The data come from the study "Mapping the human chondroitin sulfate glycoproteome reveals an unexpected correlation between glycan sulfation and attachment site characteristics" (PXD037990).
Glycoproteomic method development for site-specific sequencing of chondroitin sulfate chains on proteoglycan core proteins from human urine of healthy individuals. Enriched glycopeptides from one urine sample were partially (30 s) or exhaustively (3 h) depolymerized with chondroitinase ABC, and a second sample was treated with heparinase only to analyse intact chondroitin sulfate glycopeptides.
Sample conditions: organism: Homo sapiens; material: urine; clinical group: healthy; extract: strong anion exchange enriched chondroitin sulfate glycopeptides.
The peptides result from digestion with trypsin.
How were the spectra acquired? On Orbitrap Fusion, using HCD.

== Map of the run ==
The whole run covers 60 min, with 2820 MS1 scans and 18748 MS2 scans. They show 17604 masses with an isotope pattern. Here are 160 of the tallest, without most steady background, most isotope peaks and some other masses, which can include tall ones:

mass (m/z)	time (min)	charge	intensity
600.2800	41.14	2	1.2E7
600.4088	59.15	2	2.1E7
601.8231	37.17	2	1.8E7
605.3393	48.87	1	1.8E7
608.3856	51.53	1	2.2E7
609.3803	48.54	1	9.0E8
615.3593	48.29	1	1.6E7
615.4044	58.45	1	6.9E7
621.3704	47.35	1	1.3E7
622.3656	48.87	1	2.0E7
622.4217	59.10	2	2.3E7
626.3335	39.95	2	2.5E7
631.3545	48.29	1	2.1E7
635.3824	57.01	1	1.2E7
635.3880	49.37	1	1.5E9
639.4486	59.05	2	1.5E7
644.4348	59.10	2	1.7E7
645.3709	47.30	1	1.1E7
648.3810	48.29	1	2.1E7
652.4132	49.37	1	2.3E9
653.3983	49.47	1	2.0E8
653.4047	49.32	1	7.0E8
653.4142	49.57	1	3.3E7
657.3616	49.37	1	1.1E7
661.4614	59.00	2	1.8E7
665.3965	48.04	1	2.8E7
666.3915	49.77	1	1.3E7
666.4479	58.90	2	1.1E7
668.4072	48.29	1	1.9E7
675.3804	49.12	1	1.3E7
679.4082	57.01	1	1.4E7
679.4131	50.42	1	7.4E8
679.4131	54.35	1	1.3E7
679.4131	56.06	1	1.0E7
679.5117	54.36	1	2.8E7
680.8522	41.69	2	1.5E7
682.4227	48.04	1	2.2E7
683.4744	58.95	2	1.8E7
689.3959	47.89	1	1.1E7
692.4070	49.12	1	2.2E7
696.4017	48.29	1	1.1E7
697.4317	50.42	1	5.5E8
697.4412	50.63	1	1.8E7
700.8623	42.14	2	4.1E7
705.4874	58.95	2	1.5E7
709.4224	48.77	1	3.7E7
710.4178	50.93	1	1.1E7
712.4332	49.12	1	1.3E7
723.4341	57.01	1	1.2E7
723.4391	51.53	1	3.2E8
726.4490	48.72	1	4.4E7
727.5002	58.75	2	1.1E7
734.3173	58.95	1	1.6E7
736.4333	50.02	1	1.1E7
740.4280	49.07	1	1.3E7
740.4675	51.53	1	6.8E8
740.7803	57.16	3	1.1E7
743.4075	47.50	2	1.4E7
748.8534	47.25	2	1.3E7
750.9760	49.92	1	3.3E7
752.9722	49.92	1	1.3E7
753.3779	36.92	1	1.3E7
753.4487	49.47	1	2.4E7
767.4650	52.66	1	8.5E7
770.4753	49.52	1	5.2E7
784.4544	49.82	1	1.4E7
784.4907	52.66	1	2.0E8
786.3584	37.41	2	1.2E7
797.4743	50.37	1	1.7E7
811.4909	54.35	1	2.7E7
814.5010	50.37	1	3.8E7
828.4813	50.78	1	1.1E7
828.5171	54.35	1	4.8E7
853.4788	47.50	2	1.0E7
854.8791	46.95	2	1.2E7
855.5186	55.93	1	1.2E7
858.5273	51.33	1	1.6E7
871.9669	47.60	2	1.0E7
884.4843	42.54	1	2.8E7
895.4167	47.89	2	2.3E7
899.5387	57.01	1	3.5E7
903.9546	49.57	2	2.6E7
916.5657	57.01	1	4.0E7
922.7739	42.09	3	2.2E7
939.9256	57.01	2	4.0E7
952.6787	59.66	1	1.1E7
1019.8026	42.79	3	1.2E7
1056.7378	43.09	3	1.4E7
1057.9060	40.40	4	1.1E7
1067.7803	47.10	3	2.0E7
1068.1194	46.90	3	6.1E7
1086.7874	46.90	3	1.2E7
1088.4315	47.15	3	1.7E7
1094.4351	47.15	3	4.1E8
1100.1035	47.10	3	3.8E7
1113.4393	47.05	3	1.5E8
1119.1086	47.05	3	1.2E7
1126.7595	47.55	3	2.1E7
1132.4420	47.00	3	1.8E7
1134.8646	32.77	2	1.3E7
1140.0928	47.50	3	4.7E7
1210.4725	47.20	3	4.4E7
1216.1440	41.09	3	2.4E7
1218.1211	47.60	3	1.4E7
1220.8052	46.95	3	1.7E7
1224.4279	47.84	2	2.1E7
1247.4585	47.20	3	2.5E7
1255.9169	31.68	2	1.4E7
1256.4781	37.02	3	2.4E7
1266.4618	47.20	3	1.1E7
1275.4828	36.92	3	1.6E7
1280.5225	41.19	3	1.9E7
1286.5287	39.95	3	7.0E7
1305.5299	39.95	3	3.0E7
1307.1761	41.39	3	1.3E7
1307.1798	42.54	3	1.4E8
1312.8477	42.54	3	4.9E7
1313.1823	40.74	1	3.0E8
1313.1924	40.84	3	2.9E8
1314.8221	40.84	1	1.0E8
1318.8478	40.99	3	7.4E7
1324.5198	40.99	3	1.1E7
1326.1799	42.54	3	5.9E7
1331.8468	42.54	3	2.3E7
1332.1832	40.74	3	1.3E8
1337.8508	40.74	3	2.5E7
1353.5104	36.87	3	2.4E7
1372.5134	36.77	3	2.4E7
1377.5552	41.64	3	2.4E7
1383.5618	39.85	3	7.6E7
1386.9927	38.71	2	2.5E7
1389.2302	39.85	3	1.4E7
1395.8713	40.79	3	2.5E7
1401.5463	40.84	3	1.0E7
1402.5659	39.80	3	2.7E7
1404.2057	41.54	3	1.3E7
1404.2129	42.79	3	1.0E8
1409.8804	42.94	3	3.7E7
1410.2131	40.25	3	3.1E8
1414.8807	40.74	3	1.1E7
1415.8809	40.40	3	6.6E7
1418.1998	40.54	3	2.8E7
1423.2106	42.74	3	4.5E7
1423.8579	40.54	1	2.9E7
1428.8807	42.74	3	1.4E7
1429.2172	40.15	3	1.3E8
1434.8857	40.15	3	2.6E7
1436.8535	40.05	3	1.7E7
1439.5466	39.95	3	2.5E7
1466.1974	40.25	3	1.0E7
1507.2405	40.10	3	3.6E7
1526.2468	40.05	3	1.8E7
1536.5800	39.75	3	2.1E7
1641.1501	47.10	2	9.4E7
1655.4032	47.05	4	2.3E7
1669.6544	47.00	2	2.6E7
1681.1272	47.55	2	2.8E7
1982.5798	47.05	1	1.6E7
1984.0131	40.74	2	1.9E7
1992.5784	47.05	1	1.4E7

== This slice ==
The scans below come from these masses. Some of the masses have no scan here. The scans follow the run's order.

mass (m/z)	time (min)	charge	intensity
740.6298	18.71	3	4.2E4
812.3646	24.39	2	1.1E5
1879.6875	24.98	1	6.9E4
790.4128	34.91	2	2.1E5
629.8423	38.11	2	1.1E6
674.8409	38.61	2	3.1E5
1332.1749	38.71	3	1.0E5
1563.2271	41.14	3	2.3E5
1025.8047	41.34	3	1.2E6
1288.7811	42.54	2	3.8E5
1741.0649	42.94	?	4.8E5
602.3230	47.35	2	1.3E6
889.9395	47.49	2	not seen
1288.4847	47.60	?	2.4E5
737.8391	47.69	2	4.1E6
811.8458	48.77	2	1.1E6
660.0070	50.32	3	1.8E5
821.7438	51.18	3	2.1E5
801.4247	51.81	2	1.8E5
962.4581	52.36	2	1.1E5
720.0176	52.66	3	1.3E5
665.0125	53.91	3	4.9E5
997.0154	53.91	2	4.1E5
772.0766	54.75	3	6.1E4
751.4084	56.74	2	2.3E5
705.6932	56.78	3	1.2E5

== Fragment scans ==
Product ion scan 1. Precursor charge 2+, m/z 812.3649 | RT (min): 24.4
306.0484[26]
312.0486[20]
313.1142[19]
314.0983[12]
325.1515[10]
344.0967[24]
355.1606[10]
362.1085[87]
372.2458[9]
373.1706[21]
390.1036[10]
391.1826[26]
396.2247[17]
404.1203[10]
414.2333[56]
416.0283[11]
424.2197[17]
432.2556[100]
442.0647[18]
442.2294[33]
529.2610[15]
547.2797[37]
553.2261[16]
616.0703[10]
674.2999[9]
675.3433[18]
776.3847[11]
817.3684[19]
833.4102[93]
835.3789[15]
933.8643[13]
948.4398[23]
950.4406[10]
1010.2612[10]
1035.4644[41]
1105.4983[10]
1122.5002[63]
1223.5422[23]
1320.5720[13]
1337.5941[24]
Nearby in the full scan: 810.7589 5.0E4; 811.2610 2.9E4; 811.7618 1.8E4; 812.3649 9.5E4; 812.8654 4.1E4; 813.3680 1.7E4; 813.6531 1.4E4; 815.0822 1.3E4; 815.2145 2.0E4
Fragment matches: {"int DSIG": 373.1706, "y4+": 432.2556, "y5+": 547.2797, "y6+": 675.3433, "y7+": 776.3847, "y8+": 833.4102, "y9+": 948.4398, "y10+": 1035.4644, "y11+": 1122.5002, "y12+": 1223.5422, "y13-NH3+": 1320.5720, "y13+": 1337.5941}
Proposed peptides:
1) NATNTSSDGTQDSIGR, probability 99%

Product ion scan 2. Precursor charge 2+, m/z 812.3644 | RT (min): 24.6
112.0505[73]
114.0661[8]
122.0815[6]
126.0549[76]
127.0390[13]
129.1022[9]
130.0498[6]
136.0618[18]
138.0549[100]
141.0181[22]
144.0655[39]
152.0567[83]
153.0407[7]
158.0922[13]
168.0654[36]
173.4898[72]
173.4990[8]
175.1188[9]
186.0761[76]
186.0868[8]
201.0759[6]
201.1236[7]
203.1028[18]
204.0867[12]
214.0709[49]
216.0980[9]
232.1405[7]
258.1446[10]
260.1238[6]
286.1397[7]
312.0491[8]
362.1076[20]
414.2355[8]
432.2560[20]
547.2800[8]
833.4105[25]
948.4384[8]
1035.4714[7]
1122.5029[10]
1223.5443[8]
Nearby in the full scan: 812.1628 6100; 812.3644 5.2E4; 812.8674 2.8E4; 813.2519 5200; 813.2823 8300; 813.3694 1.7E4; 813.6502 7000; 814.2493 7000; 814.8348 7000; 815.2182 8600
Same precursor as scan 1 and at about the same time. The peaks in common include scan 1's y4+, y5+, y8+, y9+, y10+, y11+ and y12+.
Fragment matches: {"a2+": 158.0922, "y1+": 175.1188, "b2+": 186.0868, "y2+": 232.1405, "y4+": 432.2560, "y5+": 547.2800, "y8+": 833.4105, "y9+": 948.4384, "y10+": 1035.4714, "y11+": 1122.5029, "y12+": 1223.5443}
Proposed peptides:
1) NATNTSSDGTQDSIGR, probability 90%

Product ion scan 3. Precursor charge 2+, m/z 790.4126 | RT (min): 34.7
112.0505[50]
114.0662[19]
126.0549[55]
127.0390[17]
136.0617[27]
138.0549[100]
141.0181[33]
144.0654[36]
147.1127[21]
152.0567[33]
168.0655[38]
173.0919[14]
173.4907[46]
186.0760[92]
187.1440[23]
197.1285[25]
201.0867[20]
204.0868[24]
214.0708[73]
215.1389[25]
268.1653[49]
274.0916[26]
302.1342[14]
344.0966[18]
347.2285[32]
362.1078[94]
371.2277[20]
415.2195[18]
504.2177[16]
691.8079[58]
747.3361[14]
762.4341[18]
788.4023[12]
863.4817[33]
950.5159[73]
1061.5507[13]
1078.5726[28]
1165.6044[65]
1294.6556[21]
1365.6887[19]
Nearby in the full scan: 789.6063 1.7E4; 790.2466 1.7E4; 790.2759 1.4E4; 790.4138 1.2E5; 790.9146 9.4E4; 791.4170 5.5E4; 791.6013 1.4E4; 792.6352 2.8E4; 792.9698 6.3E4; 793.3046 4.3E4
Fragment matches: {"y1+": 147.1127, "a2+": 187.1440, "b2-H2O+": 197.1285, "b2+": 215.1389, "b3-H2O+": 268.1653, "int TAE": 302.1342, "y3+": 347.2285, "b4+": 415.2195, "y7+": 762.4341, "y8+": 863.4817, "y9+": 950.5159, "y10-NH3+": 1061.5507, "y10+": 1078.5726, "y11+": 1165.6044, "y12+": 1294.6556, "y13+": 1365.6887}
Proposed peptides:
1) LTAESQSTNSTITVK, probability 99%

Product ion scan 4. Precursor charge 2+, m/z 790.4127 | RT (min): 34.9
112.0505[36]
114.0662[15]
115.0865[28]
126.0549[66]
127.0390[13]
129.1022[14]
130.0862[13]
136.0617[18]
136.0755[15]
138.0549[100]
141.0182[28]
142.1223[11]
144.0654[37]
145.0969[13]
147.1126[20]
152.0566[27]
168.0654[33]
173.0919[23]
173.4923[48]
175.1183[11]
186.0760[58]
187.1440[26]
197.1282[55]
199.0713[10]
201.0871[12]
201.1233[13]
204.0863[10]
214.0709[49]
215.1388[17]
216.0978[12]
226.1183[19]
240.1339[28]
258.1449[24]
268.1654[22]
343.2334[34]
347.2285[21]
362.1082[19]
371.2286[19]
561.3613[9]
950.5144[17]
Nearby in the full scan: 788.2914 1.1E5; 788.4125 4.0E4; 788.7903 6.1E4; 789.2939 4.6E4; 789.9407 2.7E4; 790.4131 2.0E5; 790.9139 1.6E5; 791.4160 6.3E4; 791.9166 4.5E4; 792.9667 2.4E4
The same precursor as scan 3 and at about the same time. The peaks in common include that scan's b2+, y1+, y3+ and y9+.
Fragment matches: {"y1-H2O+": 129.1022, "y1-NH3+": 130.0862, "y1+": 147.1126, "a2+": 187.1440, "b2-H2O+": 197.1282, "b2+": 215.1388, "b3-H2O+": 268.1654, "y3+": 347.2285, "y5+": 561.3613, "y9+": 950.5144}
Proposed peptides:
1) LTAESQSTNSTITVK, probability 90%

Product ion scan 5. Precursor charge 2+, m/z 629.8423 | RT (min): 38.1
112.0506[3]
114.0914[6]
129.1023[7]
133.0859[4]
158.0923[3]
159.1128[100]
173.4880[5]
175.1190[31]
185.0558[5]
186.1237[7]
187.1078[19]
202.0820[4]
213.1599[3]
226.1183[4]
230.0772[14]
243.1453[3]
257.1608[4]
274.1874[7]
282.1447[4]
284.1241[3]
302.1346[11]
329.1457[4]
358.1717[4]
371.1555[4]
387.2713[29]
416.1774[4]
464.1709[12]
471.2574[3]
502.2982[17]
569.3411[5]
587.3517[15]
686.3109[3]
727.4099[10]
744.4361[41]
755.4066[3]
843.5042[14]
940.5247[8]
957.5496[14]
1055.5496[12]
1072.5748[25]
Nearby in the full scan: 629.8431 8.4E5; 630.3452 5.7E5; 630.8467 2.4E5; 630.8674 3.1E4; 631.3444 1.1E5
Fragment matches: {"y1-NH3+": 158.0923, "a2+": 159.1128, "y1+": 175.1190, "b2+": 187.1078, "int DN-CO": 202.0820, "int IV": 213.1599, "int DN": 230.0772, "int NK": 243.1453, "y2-NH3+": 257.1608, "y2+": 274.1874, "b3-H2O+": 284.1241, "b3+": 302.1346, "int VDN": 329.1457, "int NKD": 358.1717, "y3+": 387.2713, "b4+": 416.1774, "int NKDI": 471.2574, "y4+": 502.2982, "y6-NH3+": 727.4099, "y6+": 744.4361, "y7+": 843.5042, "y8-NH3+": 940.5247, "y8+": 957.5496, "y9-NH3+": 1055.5496, "y9+": 1072.5748}
Proposed peptides:
1) SVDNVNKDIVR, probability 99%

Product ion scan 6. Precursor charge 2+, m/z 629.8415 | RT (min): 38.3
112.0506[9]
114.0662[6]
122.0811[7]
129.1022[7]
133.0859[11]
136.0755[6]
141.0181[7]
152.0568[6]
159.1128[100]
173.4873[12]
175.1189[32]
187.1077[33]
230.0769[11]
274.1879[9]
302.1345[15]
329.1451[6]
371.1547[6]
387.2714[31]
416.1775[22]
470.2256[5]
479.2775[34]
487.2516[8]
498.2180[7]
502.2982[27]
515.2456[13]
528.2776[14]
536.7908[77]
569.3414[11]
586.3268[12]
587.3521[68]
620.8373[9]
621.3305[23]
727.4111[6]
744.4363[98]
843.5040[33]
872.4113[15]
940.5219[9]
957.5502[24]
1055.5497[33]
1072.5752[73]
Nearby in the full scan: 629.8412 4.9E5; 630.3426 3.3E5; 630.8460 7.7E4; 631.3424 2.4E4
Same precursor as scan 5 and at about the same time. The peaks in common include that scan's y1+, y2+, y3+, y4+, y6+, y7+, y8+ and y9+.
Fragment matches: {"a2+": 159.1128, "y1+": 175.1189, "b2+": 187.1077, "int DN": 230.0769, "y2+": 274.1879, "b3+": 302.1345, "int VDN": 329.1451, "y3+": 387.2714, "b4+": 416.1775, "y8++": 479.2775, "a5+": 487.2516, "b5-NH3+": 498.2180, "y4+": 502.2982, "b5+": 515.2456, "y9-NH3++": 528.2776, "y9++": 536.7908, "y10++": 586.3268, "p-H2O++": 620.8373, "p-NH3++": 621.3305, "y6-NH3+": 727.4111, "y6+": 744.4363, "y7+": 843.5040, "b8+": 872.4113, "y8-NH3+": 940.5219, "y8+": 957.5502, "y9-NH3+": 1055.5497, "y9+": 1072.5752}
Proposed peptides:
1) SVDNVNKDIVR, probability 99%

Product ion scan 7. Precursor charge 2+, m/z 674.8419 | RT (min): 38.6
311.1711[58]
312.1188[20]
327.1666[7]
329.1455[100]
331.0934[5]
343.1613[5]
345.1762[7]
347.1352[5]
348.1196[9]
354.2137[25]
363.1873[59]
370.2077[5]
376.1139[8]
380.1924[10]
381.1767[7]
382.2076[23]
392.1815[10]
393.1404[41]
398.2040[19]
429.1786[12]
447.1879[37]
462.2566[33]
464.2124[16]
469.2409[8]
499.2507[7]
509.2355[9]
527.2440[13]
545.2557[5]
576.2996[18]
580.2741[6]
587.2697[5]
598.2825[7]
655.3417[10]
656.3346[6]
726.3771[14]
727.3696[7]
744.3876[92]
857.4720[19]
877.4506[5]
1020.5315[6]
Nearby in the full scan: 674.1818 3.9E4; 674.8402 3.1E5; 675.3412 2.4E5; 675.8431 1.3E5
Fragment matches: {"int PNV": 311.1711, "b3-NH3+": 312.1188, "b3+": 329.1455, "y3-H2O+": 345.1762, "y3+": 363.1873, "int APNV": 382.2076, "int DYI": 392.1815, "int NDY": 393.1404, "int PNVS": 398.2040, "y4+": 462.2566, "int PNVSE": 527.2440, "y5+": 576.2996, "y6-H2O+": 655.3417, "y7-H2O+": 726.3771, "y7+": 744.3876, "y8+": 857.4720, "y9+": 1020.5315}
Proposed peptides:
1) VNDYIAPNVSEK, probability 99%

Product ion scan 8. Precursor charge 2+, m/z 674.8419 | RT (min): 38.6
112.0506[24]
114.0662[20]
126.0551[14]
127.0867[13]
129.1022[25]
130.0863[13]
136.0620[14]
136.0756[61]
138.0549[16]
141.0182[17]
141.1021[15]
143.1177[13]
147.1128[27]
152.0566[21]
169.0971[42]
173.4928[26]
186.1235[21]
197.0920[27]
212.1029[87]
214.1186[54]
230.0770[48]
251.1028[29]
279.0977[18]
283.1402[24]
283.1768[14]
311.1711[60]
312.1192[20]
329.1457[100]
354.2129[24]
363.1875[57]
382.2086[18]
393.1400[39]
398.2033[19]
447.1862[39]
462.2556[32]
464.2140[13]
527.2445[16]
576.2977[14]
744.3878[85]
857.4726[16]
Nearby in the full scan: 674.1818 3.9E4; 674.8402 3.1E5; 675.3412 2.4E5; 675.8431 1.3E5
Same precursor as scan 7 and at about the same time. The peaks in common include scan 7's b3+, y3+, y4+, y5+, y7+ and y8+.
Fragment matches: {"y1-H2O+": 129.1022, "y1-NH3+": 130.0863, "immonium Y": 136.0756, "int AP-CO": 141.1021, "y1+": 147.1128, "int AP": 169.0971, "a2+": 186.1235, "b2-NH3+": 197.0920, "int PN": 212.1029, "b2+": 214.1186, "int ND": 230.0770, "int DY-CO": 251.1028, "int DY": 279.0977, "int APN": 283.1402, "int PNV": 311.1711, "b3-NH3+": 312.1192, "b3+": 329.1457, "y3+": 363.1875, "int APNV": 382.2086, "int NDY": 393.1400, "int PNVS": 398.2033, "y4+": 462.2556, "int PNVSE": 527.2445, "y5+": 576.2977, "y7+": 744.3878, "y8+": 857.4726}
Proposed peptides:
1) VNDYIAPNVSEK, probability 99%

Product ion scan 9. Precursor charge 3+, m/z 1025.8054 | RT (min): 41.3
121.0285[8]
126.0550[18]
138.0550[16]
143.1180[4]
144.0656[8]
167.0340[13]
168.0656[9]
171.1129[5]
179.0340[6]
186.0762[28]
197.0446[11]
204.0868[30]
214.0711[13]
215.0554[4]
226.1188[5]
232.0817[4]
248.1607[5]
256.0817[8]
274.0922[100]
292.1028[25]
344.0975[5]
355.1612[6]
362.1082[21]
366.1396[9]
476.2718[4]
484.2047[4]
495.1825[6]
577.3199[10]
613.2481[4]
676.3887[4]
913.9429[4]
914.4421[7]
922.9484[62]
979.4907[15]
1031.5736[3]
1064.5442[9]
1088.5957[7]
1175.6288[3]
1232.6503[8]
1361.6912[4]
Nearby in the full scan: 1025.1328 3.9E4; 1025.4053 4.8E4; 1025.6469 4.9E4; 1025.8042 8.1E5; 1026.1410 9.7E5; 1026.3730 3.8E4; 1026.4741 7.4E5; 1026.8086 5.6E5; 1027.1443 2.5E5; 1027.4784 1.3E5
Fragment matches: {"HexNAc fragment oxonium": 138.0550, "a2+": 143.1180, "HexNAc fragment oxonium": 144.0656, "HexNAc-2H2O oxonium": 168.0656, "b2+": 171.1129, "HexNAc-H2O oxonium": 186.0762, "HexNAc oxonium": 204.0868, "int PQ": 226.1188, "y2+": 248.1607, "NeuAc-H2O oxonium": 274.0922, "NeuAc oxonium": 292.1028, "int PQE": 355.1612, "HexHexNAc oxonium": 366.1396, "y4+": 476.2718, "int PQEE": 484.2047, "y5+": 577.3199, "int PQEEE": 613.2481, "y6+": 676.3887, "y18-H2O++": 913.9429, "y18-NH3++": 914.4421, "y18++": 922.9484, "y19++": 979.4907, "y10+": 1031.5736, "Y0++": 1064.5442, "y11+": 1088.5957, "y12+": 1175.6288, "y13+": 1232.6503, "y14+": 1361.6912}
Proposed peptides:
1) AVLPQEEEGSGGGQLVTEVTK plus O-linked sugar of composition HexNAc1Hex1NeuAc2 (+947.323 Da), site not determined, probability 90%

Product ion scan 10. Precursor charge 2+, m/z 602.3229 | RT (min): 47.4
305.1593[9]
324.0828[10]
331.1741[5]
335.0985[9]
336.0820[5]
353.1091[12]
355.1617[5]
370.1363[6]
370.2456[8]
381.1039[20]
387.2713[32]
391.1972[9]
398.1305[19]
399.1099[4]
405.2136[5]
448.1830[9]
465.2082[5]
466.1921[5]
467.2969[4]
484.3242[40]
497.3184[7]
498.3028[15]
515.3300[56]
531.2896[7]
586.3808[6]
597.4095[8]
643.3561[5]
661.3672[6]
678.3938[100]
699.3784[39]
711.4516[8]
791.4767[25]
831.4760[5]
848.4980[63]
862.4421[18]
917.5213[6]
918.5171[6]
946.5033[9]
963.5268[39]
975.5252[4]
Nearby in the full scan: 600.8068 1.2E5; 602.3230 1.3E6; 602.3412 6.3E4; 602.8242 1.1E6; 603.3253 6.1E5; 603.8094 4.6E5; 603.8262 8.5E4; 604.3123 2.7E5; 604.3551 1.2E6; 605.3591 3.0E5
Fragment matches: {"y4+": 531.2896, "y6+": 699.3784, "y7+": 862.4421, "y8+": 975.5252}
Proposed peptides:
1) DLIYPANLER, probability 85%

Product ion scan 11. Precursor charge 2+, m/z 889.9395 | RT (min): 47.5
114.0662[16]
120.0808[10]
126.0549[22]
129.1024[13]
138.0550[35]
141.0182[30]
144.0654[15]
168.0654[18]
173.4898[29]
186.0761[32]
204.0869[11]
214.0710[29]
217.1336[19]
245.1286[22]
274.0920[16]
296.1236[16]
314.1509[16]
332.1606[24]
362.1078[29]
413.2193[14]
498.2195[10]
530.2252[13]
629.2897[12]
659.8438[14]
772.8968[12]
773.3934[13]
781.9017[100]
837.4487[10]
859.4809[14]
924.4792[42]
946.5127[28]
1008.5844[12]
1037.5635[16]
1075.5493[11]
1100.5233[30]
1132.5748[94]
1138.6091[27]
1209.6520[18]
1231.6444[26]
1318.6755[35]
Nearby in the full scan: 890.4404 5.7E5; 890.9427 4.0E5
Fragment matches: {"immonium F": 120.0808, "y1-H2O+": 129.1024, "int PF-CO": 217.1336, "int PF": 245.1286, "b3-H2O+": 296.1236, "int PFS-H2O": 314.1509, "int PFS": 332.1606, "b5-H2O+": 530.2252, "b6-H2O+": 629.2897, "y12++": 659.8438, "y14-H2O++": 772.8968, "y14-NH3++": 773.3934, "y14++": 781.9017, "y7+": 859.4809, "y8+": 946.5127, "y9+": 1075.5493, "y10+": 1132.5748, "y11+": 1231.6444, "y12+": 1318.6755}
Proposed peptides:
1) DTPFSVGESGWNNLKK, probability 90%

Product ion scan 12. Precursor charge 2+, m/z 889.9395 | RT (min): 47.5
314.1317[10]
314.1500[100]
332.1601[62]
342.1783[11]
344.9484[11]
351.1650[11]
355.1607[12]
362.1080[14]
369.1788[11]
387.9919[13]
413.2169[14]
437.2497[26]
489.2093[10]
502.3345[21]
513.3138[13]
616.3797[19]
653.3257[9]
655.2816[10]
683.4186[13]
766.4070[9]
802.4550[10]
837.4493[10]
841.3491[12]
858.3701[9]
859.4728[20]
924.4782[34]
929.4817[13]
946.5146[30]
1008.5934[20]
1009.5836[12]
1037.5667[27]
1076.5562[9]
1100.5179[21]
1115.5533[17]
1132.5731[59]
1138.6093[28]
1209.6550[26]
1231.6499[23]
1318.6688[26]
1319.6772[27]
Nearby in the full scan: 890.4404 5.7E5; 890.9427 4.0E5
Same precursor as scan 11 and at about the same time. Recurring here: scan 11's y7+, y8+, y10+, y11+ and y12+.
Fragment matches: {"b3+": 314.1317, "int PFS-H2O": 314.1500, "int PFS": 332.1601, "int NNL": 342.1783, "y4+": 502.3345, "y5+": 616.3797, "y6+": 802.4550, "y7+": 859.4728, "y8-NH3+": 929.4817, "y8+": 946.5146, "y10-NH3+": 1115.5533, "y10+": 1132.5731, "y11+": 1231.6499, "y12+": 1318.6688, "y12+ isotope": 1319.6772}
Proposed peptides:
1) DTPFSVGESGWNNLKK, probability 99%

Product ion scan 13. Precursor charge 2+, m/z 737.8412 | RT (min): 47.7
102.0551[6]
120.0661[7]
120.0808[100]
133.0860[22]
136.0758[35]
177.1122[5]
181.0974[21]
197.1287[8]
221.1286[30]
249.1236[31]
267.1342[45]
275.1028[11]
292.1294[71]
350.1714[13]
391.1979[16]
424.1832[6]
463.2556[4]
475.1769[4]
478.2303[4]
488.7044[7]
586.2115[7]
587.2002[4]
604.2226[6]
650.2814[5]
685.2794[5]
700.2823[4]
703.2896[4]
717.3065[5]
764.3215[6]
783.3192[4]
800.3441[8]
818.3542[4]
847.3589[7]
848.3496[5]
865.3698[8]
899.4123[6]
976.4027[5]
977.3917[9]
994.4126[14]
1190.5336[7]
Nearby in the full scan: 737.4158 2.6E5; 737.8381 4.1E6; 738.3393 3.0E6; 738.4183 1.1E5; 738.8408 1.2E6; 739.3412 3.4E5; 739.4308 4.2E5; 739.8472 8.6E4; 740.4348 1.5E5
Fragment matches: {"y1-H2O+": 102.0551, "y1+": 120.0661, "immonium F": 120.0808, "immonium Y": 136.0758, "y2-H2O+": 249.1236, "y2+": 267.1342, "b2-NH3+": 275.1028, "b2+": 292.1294, "y3-H2O+": 350.1714, "b3+": 391.1979, "y4-H2O+": 463.2556, "b4+": 478.2303, "b6+": 650.2814, "b7+": 764.3215, "b8-H2O+": 847.3589, "b8-NH3+": 848.3496, "b8+": 865.3698, "b9-H2O+": 976.4027, "b9-NH3+": 977.3917, "b9+": 994.4126, "b11-H2O+": 1190.5336}
Proposed peptides:
1) YQVSGDNTELTFT, probability 99%

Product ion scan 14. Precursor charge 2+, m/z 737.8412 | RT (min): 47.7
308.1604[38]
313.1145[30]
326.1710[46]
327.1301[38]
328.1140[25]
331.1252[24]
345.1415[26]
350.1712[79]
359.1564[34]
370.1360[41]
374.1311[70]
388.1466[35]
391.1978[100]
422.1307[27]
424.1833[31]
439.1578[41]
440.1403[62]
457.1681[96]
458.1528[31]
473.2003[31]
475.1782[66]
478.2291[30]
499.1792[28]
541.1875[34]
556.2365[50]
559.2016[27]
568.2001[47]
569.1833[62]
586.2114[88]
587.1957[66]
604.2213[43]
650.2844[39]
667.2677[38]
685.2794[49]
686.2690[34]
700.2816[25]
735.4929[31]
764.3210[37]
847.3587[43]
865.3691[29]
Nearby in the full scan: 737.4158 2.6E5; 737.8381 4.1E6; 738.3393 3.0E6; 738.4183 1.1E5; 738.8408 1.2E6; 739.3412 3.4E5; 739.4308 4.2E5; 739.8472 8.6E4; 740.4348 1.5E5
Same precursor as scan 13 and at about the same time. Shared peaks include scan 13's b3+, b4+, b6+, b7+ and b8+.
Fragment matches: {"int DNT-H2O": 313.1145, "int NTE-H2O": 327.1301, "int DNT": 331.1252, "int NTE": 345.1415, "y3-H2O+": 350.1712, "int VSGD": 359.1564, "int SGDN": 374.1311, "int GDNT": 388.1466, "b3+": 391.1978, "b4+": 478.2291, "b6+": 650.2844, "b7+": 764.3210, "b8-H2O+": 847.3587, "b8+": 865.3691}
Proposed peptides:
1) YQVSGDNTELTFT, probability 70%

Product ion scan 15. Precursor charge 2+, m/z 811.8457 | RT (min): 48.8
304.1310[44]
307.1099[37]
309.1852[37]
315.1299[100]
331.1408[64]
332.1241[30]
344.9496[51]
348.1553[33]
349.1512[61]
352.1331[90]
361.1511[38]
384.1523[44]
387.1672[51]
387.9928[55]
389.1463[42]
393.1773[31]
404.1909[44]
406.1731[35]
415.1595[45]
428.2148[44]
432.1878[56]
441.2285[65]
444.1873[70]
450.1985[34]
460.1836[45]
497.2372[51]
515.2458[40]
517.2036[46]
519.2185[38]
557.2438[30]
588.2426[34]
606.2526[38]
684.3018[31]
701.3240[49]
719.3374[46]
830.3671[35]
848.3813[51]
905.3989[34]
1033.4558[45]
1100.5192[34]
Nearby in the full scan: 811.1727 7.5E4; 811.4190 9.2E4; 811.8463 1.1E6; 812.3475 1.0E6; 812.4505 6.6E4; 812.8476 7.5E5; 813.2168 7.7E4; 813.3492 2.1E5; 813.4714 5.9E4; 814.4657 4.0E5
Fragment matches: {"int EGQ": 315.1299, "b4-H2O+": 331.1408, "b4+": 349.1512, "y3+": 352.1331, "int FSGT": 393.1773, "int GQYG": 406.1731, "int LEGQ": 428.2148, "b5-H2O+": 432.1878, "b5+": 450.1985, "b6-H2O+": 519.2185, "b7-H2O+": 606.2526, "b8-H2O+": 719.3374, "b9-H2O+": 848.3813, "b10-H2O+": 905.3989, "b11-H2O+": 1033.4558}
Proposed peptides:
1) GFSGTSSLEGQYGMMA, probability 60%

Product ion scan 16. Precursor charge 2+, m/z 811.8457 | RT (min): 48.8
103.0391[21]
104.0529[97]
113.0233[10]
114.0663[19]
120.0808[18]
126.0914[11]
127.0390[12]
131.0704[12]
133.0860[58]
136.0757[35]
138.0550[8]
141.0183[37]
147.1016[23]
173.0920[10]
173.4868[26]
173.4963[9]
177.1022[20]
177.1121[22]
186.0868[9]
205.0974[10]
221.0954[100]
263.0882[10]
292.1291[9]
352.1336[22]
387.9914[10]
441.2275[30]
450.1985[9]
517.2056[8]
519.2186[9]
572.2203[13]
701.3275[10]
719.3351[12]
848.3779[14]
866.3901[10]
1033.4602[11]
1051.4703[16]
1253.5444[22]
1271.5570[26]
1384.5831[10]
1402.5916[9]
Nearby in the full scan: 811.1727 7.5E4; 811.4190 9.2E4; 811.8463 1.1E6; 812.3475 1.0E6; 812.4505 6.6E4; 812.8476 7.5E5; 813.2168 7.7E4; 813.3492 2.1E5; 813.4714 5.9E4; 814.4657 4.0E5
Fragment matches: {"immonium M": 104.0529, "immonium F": 120.0808, "immonium Y": 136.0757, "a2+": 177.1022, "int GQ": 186.0868, "b2+": 205.0974, "y2+": 221.0954, "int MM": 263.0882, "b3+": 292.1291, "y3+": 352.1336, "b5+": 450.1985, "b6-H2O+": 519.2186, "y5+": 572.2203, "b8-H2O+": 719.3351, "b9-H2O+": 848.3779, "b9+": 866.3901, "b11-H2O+": 1033.4602, "b11+": 1051.4703, "b13-H2O+": 1253.5444, "b13+": 1271.5570, "b14-H2O+": 1384.5831, "b14+": 1402.5916}
Proposed peptides:
1) GFSGTSSLEGQYGMMA, probability 90%

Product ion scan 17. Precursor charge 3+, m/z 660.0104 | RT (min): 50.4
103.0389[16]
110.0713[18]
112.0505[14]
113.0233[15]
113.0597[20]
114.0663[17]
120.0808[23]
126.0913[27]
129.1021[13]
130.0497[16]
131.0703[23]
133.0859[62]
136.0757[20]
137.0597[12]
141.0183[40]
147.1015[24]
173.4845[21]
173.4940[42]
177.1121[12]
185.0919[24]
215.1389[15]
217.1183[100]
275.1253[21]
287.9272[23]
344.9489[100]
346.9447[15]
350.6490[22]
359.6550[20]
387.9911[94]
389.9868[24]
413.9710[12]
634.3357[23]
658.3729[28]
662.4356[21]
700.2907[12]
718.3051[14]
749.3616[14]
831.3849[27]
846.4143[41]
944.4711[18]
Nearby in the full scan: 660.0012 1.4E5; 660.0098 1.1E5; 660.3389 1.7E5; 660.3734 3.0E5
Fragment matches: {"immonium H": 110.0713, "y2+": 217.1183, "b2+": 275.1253, "b6-H2O++": 350.6490, "b6++": 359.6550, "b6-H2O+": 700.2907, "b6+": 718.3051, "b7+": 831.3849, "b8+": 944.4711}
Proposed peptides:
1) HHNNNTLITTTTIQATPT, probability 70%

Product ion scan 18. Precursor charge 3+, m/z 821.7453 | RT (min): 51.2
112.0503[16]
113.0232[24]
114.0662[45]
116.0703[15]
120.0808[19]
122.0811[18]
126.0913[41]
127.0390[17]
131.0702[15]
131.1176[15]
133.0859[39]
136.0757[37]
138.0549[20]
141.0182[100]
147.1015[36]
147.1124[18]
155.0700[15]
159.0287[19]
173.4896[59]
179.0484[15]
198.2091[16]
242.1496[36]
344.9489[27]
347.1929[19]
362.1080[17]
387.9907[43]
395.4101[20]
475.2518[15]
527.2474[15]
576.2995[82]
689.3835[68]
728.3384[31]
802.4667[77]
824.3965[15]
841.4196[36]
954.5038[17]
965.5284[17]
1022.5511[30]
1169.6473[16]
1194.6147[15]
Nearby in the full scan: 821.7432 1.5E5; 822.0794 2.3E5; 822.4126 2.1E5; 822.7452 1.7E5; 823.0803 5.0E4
Fragment matches: {"immonium Y": 136.0757, "y1+": 147.1124, "b2+": 242.1496, "y3+": 347.1929, "y4+": 475.2518, "y5+": 576.2995, "y6+": 689.3835, "b6+": 728.3384, "y7+": 802.4667, "b7-NH3+": 824.3965, "b7+": 841.4196, "b8+": 954.5038, "y8+": 965.5284, "y9+": 1022.5511}
Proposed peptides:
1) LQQGDWLIDSNGNGYLITQAEK, probability 99%

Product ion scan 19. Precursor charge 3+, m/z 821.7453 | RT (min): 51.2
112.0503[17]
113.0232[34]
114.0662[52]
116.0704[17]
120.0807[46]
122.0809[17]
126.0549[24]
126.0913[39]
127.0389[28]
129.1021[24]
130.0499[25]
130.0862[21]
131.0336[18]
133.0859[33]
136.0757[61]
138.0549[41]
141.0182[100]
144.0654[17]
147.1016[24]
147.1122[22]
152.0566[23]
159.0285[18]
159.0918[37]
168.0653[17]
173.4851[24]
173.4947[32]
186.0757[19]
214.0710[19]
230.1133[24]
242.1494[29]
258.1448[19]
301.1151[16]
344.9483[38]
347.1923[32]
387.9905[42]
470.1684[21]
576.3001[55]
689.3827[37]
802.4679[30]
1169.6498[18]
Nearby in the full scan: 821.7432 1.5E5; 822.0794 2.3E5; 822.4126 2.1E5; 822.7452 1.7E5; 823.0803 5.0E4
The same precursor as scan 18 and at about the same time. Recurring here: that scan's b2+, y1+, y3+, y5+, y6+ and y7+.
Fragment matches: {"y1-H2O+": 129.1021, "y1-NH3+": 130.0862, "immonium Y": 136.0757, "y1+": 147.1122, "immonium W": 159.0918, "b2+": 242.1494, "y2-H2O+": 258.1448, "int QGD": 301.1151, "y3+": 347.1923, "y5+": 576.3001, "y6+": 689.3827, "y7+": 802.4679}
Proposed peptides:
1) LQQGDWLIDSNGNGYLITQAEK, probability 90%

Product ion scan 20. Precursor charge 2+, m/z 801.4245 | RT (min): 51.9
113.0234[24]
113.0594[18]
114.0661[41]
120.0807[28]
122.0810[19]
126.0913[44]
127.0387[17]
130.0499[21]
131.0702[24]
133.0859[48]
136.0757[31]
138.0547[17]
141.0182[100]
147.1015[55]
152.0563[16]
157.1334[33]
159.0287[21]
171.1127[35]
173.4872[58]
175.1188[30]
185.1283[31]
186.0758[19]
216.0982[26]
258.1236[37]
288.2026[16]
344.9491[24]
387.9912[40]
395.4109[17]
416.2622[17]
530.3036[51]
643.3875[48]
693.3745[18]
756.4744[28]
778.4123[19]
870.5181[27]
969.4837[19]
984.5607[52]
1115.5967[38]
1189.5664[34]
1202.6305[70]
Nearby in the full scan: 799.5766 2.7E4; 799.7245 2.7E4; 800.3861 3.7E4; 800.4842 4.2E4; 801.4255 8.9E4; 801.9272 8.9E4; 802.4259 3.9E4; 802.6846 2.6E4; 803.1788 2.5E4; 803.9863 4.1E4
Fragment matches: {"a2+": 157.1334, "y1+": 175.1188, "b2+": 185.1283, "y2+": 288.2026, "y3+": 416.2622, "y4+": 530.3036, "y5+": 643.3875, "y6+": 756.4744, "y7+": 870.5181, "y8+": 984.5607, "y9+": 1115.5967, "y10+": 1202.6305}
Proposed peptides:
1) ALSQSMNNLLNQIR, probability 99%

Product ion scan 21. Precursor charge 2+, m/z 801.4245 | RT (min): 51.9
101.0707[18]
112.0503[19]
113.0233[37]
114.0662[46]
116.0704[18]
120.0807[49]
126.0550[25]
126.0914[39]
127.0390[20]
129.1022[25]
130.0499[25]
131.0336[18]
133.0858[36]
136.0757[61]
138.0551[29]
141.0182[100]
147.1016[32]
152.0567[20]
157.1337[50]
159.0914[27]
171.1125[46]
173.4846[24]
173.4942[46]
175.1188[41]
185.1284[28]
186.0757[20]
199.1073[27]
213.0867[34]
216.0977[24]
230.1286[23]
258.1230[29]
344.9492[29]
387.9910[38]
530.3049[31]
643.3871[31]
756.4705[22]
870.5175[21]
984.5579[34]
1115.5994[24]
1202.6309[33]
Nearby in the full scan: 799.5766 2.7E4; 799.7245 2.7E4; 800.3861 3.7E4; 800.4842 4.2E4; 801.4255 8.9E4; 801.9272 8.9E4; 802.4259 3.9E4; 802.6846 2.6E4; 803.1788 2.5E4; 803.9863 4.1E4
The same precursor as scan 20 and at about the same time. The peaks in common include that scan's y1+, y4+, y5+, y6+, y7+, y8+, y9+ and y10+.
Fragment matches: {"immonium Q": 101.0707, "a2+": 157.1337, "y1+": 175.1188, "b2+": 185.1284, "y4+": 530.3049, "y5+": 643.3871, "y6+": 756.4705, "y7+": 870.5175, "y8+": 984.5579, "y9+": 1115.5994, "y10+": 1202.6309}
Proposed peptides:
1) ALSQSMNNLLNQIR, probability 99%

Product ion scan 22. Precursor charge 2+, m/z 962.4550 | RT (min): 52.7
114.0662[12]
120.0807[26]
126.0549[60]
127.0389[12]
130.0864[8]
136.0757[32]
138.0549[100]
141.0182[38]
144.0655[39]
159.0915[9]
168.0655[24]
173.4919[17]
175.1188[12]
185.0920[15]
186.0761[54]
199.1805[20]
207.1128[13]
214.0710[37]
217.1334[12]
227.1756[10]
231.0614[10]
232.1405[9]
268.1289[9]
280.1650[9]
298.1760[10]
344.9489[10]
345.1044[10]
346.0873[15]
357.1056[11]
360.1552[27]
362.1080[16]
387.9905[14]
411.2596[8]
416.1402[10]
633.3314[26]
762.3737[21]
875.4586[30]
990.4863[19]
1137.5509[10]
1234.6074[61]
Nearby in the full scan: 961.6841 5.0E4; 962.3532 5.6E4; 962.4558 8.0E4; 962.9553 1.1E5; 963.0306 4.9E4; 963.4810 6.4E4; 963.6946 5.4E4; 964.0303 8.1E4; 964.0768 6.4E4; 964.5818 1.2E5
Fragment matches: {"y1-NH3+": 130.0864, "immonium Y": 136.0757, "immonium W": 159.0915, "a2+": 207.1128}
Proposed peptides:
1) AYNDGQSNTVAWLNGWK, probability 50%
2) VRQRGGMMPYWGDSQR, probability 10%

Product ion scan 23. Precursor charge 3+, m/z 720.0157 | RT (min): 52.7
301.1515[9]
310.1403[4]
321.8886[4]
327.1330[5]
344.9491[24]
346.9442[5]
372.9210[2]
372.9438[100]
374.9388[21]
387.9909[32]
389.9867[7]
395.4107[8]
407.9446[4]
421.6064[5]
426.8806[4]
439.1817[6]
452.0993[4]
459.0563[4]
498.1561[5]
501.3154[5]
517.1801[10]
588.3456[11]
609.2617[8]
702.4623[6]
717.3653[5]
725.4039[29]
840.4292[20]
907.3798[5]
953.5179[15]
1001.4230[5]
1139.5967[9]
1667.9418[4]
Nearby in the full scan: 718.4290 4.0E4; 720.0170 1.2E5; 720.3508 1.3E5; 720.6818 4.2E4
Fragment matches: {"b3-NH3+": 310.1403, "b4-NH3+": 439.1817, "y4+": 501.3154, "y5+": 588.3456, "b6-H2O+": 609.2617, "y6+": 725.4039, "y7+": 840.4292, "y8+": 953.5179, "b10-H2O+": 1001.4230, "y9+": 1139.5967}
Proposed peptides:
1) QPTEGNFSSAWIDHSTRPK, probability 90%

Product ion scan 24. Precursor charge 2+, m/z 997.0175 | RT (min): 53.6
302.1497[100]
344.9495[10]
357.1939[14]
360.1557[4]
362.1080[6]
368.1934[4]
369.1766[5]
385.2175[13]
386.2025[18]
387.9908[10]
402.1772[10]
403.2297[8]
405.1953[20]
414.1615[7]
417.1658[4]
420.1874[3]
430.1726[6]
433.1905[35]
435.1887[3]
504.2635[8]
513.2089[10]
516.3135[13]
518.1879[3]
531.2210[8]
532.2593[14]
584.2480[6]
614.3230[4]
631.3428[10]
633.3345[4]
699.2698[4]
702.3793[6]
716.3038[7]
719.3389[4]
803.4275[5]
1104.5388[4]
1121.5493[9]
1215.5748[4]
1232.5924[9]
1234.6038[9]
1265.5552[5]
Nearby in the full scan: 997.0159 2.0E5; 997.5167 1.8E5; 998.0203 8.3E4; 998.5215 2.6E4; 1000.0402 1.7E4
Fragment matches: {"int PGF": 302.1497, "y3-H2O+": 385.2175, "y3-NH3+": 386.2025, "y3+": 403.2297, "int PGFM": 433.1905, "int FTAD": 435.1887, "y9++": 504.2635, "y4+": 516.3135, "int PGFMV": 532.2593, "y5-NH3+": 614.3230, "y5+": 631.3428, "y6+": 702.3793, "y7+": 803.4275, "y11-NH3+": 1104.5388, "y11+": 1121.5493, "y12-NH3+": 1232.5924}
Proposed peptides:
1) VIPGFMVQGGGFTADLQQK, probability 90%

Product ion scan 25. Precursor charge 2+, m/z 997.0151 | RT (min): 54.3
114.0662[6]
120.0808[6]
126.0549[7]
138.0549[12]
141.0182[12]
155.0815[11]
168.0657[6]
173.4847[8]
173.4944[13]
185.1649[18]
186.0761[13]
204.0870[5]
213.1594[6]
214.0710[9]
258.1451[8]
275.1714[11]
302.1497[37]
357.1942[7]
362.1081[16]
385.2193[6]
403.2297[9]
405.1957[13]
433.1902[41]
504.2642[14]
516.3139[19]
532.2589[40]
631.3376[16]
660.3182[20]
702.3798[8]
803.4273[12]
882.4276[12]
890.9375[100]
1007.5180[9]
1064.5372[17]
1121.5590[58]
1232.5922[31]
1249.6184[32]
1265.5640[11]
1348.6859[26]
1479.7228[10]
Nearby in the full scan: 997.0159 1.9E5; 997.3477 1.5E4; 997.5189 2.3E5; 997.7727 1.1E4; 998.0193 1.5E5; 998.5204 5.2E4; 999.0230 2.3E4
Same precursor as scan 24. The peaks in common include that scan's y3+, y4+, y5+, y6+, y7+, y9++ and y11+.
Fragment matches: {"immonium F": 120.0808, "int PG": 155.0815, "a2+": 185.1649, "b2+": 213.1594, "y2-NH3+": 258.1451, "y2+": 275.1714, "int PGF": 302.1497, "y3-H2O+": 385.2193, "y3+": 403.2297, "int PGFM": 433.1902, "y9++": 504.2642, "y4+": 516.3139, "int PGFMV": 532.2589, "y5+": 631.3376, "int PGFMVQ": 660.3182, "y6+": 702.3798, "y7+": 803.4273, "y17-NH3++": 882.4276, "y17++": 890.9375, "y9+": 1007.5180, "y10+": 1064.5372, "y11+": 1121.5590, "y12-NH3+": 1232.5922, "y12+": 1249.6184, "y13+": 1348.6859, "y14+": 1479.7228}
Proposed peptides:
1) VIPGFMVQGGGFTADLQQK, probability 99%

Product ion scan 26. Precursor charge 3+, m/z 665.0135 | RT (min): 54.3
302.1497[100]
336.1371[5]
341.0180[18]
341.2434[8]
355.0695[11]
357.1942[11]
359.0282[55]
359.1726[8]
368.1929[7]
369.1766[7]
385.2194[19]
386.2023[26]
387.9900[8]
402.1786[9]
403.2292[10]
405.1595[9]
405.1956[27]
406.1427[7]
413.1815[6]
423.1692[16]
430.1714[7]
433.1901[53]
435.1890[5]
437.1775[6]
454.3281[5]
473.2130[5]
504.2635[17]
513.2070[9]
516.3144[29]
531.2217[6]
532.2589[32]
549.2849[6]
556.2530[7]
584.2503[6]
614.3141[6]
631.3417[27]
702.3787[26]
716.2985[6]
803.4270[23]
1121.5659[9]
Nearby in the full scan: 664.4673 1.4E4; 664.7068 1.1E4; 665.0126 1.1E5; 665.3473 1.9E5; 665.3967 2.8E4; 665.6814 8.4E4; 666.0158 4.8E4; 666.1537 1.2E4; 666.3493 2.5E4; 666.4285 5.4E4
The same neutral mass as scan 24, in a different charge state. Shared peaks include that scan's y3+, y4+, y5+, y6+, y7+, y9++ and y11+.
Fragment matches: {"int PGF": 302.1497, "int GFM": 336.1371, "int MVQ": 359.1726, "y3-H2O+": 385.2194, "y3-NH3+": 386.2023, "y3+": 403.2292, "int PGFM": 433.1901, "int FTAD": 435.1890, "y9++": 504.2635, "y4+": 516.3144, "int PGFMV": 532.2589, "y5-NH3+": 614.3141, "y5+": 631.3417, "y6+": 702.3787, "y7+": 803.4270, "y11+": 1121.5659}
Proposed peptides:
1) VIPGFMVQGGGFTADLQQK, probability 90%

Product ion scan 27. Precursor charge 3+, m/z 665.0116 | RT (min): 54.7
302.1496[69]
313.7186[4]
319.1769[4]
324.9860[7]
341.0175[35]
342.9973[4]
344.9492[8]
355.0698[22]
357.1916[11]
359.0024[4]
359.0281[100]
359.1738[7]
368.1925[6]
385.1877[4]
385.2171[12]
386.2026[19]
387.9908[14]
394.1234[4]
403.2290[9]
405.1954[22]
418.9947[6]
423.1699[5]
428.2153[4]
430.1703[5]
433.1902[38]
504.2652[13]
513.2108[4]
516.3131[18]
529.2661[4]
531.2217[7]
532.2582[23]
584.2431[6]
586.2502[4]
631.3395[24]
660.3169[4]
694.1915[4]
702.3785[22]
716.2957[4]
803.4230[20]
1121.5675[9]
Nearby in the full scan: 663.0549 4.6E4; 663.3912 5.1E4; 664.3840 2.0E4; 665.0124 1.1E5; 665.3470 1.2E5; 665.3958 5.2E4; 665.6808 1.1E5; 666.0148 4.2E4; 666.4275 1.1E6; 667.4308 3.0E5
The same neutral mass as scan 25, at another charge and at about the same time. Recurring here: scan 25's y3+, y4+, y5+, y6+, y7+, y9++ and y11+.
Fragment matches: {"int PGF": 302.1496, "int MVQ": 359.1738, "y3-H2O+": 385.2171, "y3-NH3+": 386.2026, "y3+": 403.2290, "int ADLQ": 428.2153, "int PGFM": 433.1902, "y9++": 504.2652, "y4+": 516.3131, "int PGFMV": 532.2582, "y5+": 631.3395, "int PGFMVQ": 660.3169, "y6+": 702.3785, "y7+": 803.4230, "y11+": 1121.5675}
Proposed peptides:
1) VIPGFMVQGGGFTADLQQK, probability 90%

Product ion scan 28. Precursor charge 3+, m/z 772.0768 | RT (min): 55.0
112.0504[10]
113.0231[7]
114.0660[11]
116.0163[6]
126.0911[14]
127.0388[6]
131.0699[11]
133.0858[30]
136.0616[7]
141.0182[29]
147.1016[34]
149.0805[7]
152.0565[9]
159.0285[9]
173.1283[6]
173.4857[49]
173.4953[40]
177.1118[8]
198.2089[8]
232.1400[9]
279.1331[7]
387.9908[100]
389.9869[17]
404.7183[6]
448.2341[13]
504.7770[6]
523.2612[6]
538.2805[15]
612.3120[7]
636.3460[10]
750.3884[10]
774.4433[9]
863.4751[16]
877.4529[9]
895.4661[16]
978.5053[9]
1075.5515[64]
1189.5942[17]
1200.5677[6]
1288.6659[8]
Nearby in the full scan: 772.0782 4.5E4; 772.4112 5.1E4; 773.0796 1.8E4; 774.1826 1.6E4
Fragment matches: {"y2+": 232.1400, "y4+": 523.2612, "y9++": 538.2805, "b5+": 612.3120, "y5+": 636.3460, "y6+": 750.3884, "y7+": 863.4751, "b8-H2O+": 895.4661, "y8+": 978.5053, "y9+": 1075.5515, "y10+": 1189.5942, "y11+": 1288.6659}
Proposed peptides:
1) QNQQLTLSIVNPDLNLYQGR, probability 99%

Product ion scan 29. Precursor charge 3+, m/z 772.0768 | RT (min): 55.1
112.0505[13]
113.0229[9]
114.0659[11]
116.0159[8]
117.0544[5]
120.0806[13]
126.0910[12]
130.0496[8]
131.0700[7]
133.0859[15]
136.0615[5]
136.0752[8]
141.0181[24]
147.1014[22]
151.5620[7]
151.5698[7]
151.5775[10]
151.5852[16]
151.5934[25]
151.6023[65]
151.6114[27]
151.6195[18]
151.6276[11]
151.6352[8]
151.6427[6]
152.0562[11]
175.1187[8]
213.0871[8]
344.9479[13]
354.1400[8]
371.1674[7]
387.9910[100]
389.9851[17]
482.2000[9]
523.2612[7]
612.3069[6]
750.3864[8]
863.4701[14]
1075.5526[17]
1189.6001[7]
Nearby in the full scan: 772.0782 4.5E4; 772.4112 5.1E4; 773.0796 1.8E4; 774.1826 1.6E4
The same precursor as scan 28 and at about the same time. The peaks in common include scan 28's b5+, y4+, y6+, y7+, y9+ and y10+.
Fragment matches: {"immonium Y": 136.0752, "y1+": 175.1187, "b3-NH3+": 354.1400, "b3+": 371.1674, "b4-NH3+": 482.2000, "y4+": 523.2612, "b5+": 612.3069, "y6+": 750.3864, "y7+": 863.4701, "y9+": 1075.5526, "y10+": 1189.6001}
Proposed peptides:
1) QNQQLTLSIVNPDLNLYQGR, probability 90%

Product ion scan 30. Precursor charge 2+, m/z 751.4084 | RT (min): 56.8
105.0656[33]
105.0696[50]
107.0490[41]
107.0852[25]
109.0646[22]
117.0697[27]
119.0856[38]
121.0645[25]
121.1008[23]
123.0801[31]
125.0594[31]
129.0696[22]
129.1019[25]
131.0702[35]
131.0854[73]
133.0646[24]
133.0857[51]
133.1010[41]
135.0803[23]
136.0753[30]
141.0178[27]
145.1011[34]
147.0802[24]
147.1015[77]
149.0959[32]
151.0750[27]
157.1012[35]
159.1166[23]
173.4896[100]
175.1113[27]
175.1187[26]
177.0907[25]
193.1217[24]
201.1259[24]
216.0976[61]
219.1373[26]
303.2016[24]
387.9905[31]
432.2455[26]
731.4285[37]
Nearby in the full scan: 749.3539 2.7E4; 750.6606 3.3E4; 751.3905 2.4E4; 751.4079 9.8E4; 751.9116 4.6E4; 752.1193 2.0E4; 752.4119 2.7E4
Fragment matches: {"y1-H2O+": 129.1019, "b2+": 216.0976, "y3+": 303.2016, "y4+": 432.2455, "y7+": 731.4285}
Proposed peptides:
1) SQEAELIISVEGVK, probability 90%

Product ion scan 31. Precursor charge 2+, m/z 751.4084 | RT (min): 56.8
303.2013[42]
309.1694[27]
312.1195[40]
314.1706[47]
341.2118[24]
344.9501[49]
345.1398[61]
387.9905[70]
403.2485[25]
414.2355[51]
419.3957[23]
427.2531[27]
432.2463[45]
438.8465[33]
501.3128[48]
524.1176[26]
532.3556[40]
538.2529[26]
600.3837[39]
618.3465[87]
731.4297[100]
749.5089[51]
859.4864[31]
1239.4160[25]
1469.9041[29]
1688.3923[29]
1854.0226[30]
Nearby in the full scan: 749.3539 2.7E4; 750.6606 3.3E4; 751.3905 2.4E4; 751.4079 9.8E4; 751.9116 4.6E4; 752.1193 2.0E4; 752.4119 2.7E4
Same precursor as scan 30 and at about the same time. Recurring here: scan 30's y3+, y4+ and y7+.
Fragment matches: {"y3+": 303.2013, "int AEL": 314.1706, "b3+": 345.1398, "y4-H2O+": 414.2355, "int AELI": 427.2531, "y4+": 432.2463, "y6+": 618.3465, "y7+": 731.4297}
Proposed peptides:
1) SQEAELIISVEGVK, probability 90%

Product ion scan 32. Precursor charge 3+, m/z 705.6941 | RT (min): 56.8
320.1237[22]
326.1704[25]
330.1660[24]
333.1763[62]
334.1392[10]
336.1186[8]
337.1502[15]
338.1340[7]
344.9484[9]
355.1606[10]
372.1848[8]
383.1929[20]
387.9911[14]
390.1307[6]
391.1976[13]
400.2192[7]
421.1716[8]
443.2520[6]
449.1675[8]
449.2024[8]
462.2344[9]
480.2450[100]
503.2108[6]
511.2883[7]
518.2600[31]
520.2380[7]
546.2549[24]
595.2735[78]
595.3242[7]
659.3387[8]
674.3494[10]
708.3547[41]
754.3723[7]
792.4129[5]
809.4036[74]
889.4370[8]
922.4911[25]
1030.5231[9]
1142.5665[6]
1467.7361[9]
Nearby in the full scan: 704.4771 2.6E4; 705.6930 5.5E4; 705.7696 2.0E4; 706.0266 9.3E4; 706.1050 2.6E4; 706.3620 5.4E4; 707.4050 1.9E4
Fragment matches: {"int DFG": 320.1237, "int PID": 326.1704, "int TID": 330.1660, "y3+": 333.1763, "int FGE": 334.1392, "int DGY": 336.1186, "int NEK": 372.1848, "int PIDG": 383.1929, "b3+": 391.1976, "int LTID": 443.2520, "int DFGE": 449.1675, "int IDGY": 449.2024, "y4-H2O+": 462.2344, "y4+": 480.2450, "b4-NH3+": 503.2108, "b4+": 520.2380, "int PIDGY": 546.2549, "y5+": 595.2735, "int PIDGYL": 659.3387, "y6+": 708.3547, "y7+": 809.4036, "y8+": 922.4911, "b9+": 1030.5231, "y10+": 1142.5665, "y13+": 1467.7361}
Proposed peptides:
1) LYNEKPIDGYLTIDFGEK, probability 99%

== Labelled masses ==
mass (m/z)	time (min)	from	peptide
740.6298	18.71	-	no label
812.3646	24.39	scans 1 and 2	NATNTSSDGTQDSIGR
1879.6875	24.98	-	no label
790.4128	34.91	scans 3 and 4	LTAESQSTNSTITVK
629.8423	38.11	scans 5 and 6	SVDNVNKDIVR
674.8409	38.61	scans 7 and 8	VNDYIAPNVSEK
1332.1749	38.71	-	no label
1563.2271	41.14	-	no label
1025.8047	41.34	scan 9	AVLPQEEEGSGGGQLVTEVTK plus O-linked sugar of composition HexNAc1Hex1NeuAc2 (+947.323 Da), site not determined
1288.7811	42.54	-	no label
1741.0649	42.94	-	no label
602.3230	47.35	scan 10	DLIYPANLER
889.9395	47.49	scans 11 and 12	DTPFSVGESGWNNLKK
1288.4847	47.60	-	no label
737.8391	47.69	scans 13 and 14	YQVSGDNTELTFT
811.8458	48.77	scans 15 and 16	GFSGTSSLEGQYGMMA
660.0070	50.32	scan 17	HHNNNTLITTTTIQATPT (uncertain)
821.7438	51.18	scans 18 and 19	LQQGDWLIDSNGNGYLITQAEK
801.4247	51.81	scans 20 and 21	ALSQSMNNLLNQIR
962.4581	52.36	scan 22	AYNDGQSNTVAWLNGWK (only a guess)
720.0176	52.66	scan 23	QPTEGNFSSAWIDHSTRPK
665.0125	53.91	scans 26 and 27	VIPGFMVQGGGFTADLQQK
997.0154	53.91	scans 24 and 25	VIPGFMVQGGGFTADLQQK
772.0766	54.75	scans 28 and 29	QNQQLTLSIVNPDLNLYQGR
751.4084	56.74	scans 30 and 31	SQEAELIISVEGVK
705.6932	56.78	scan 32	LYNEKPIDGYLTIDFGEK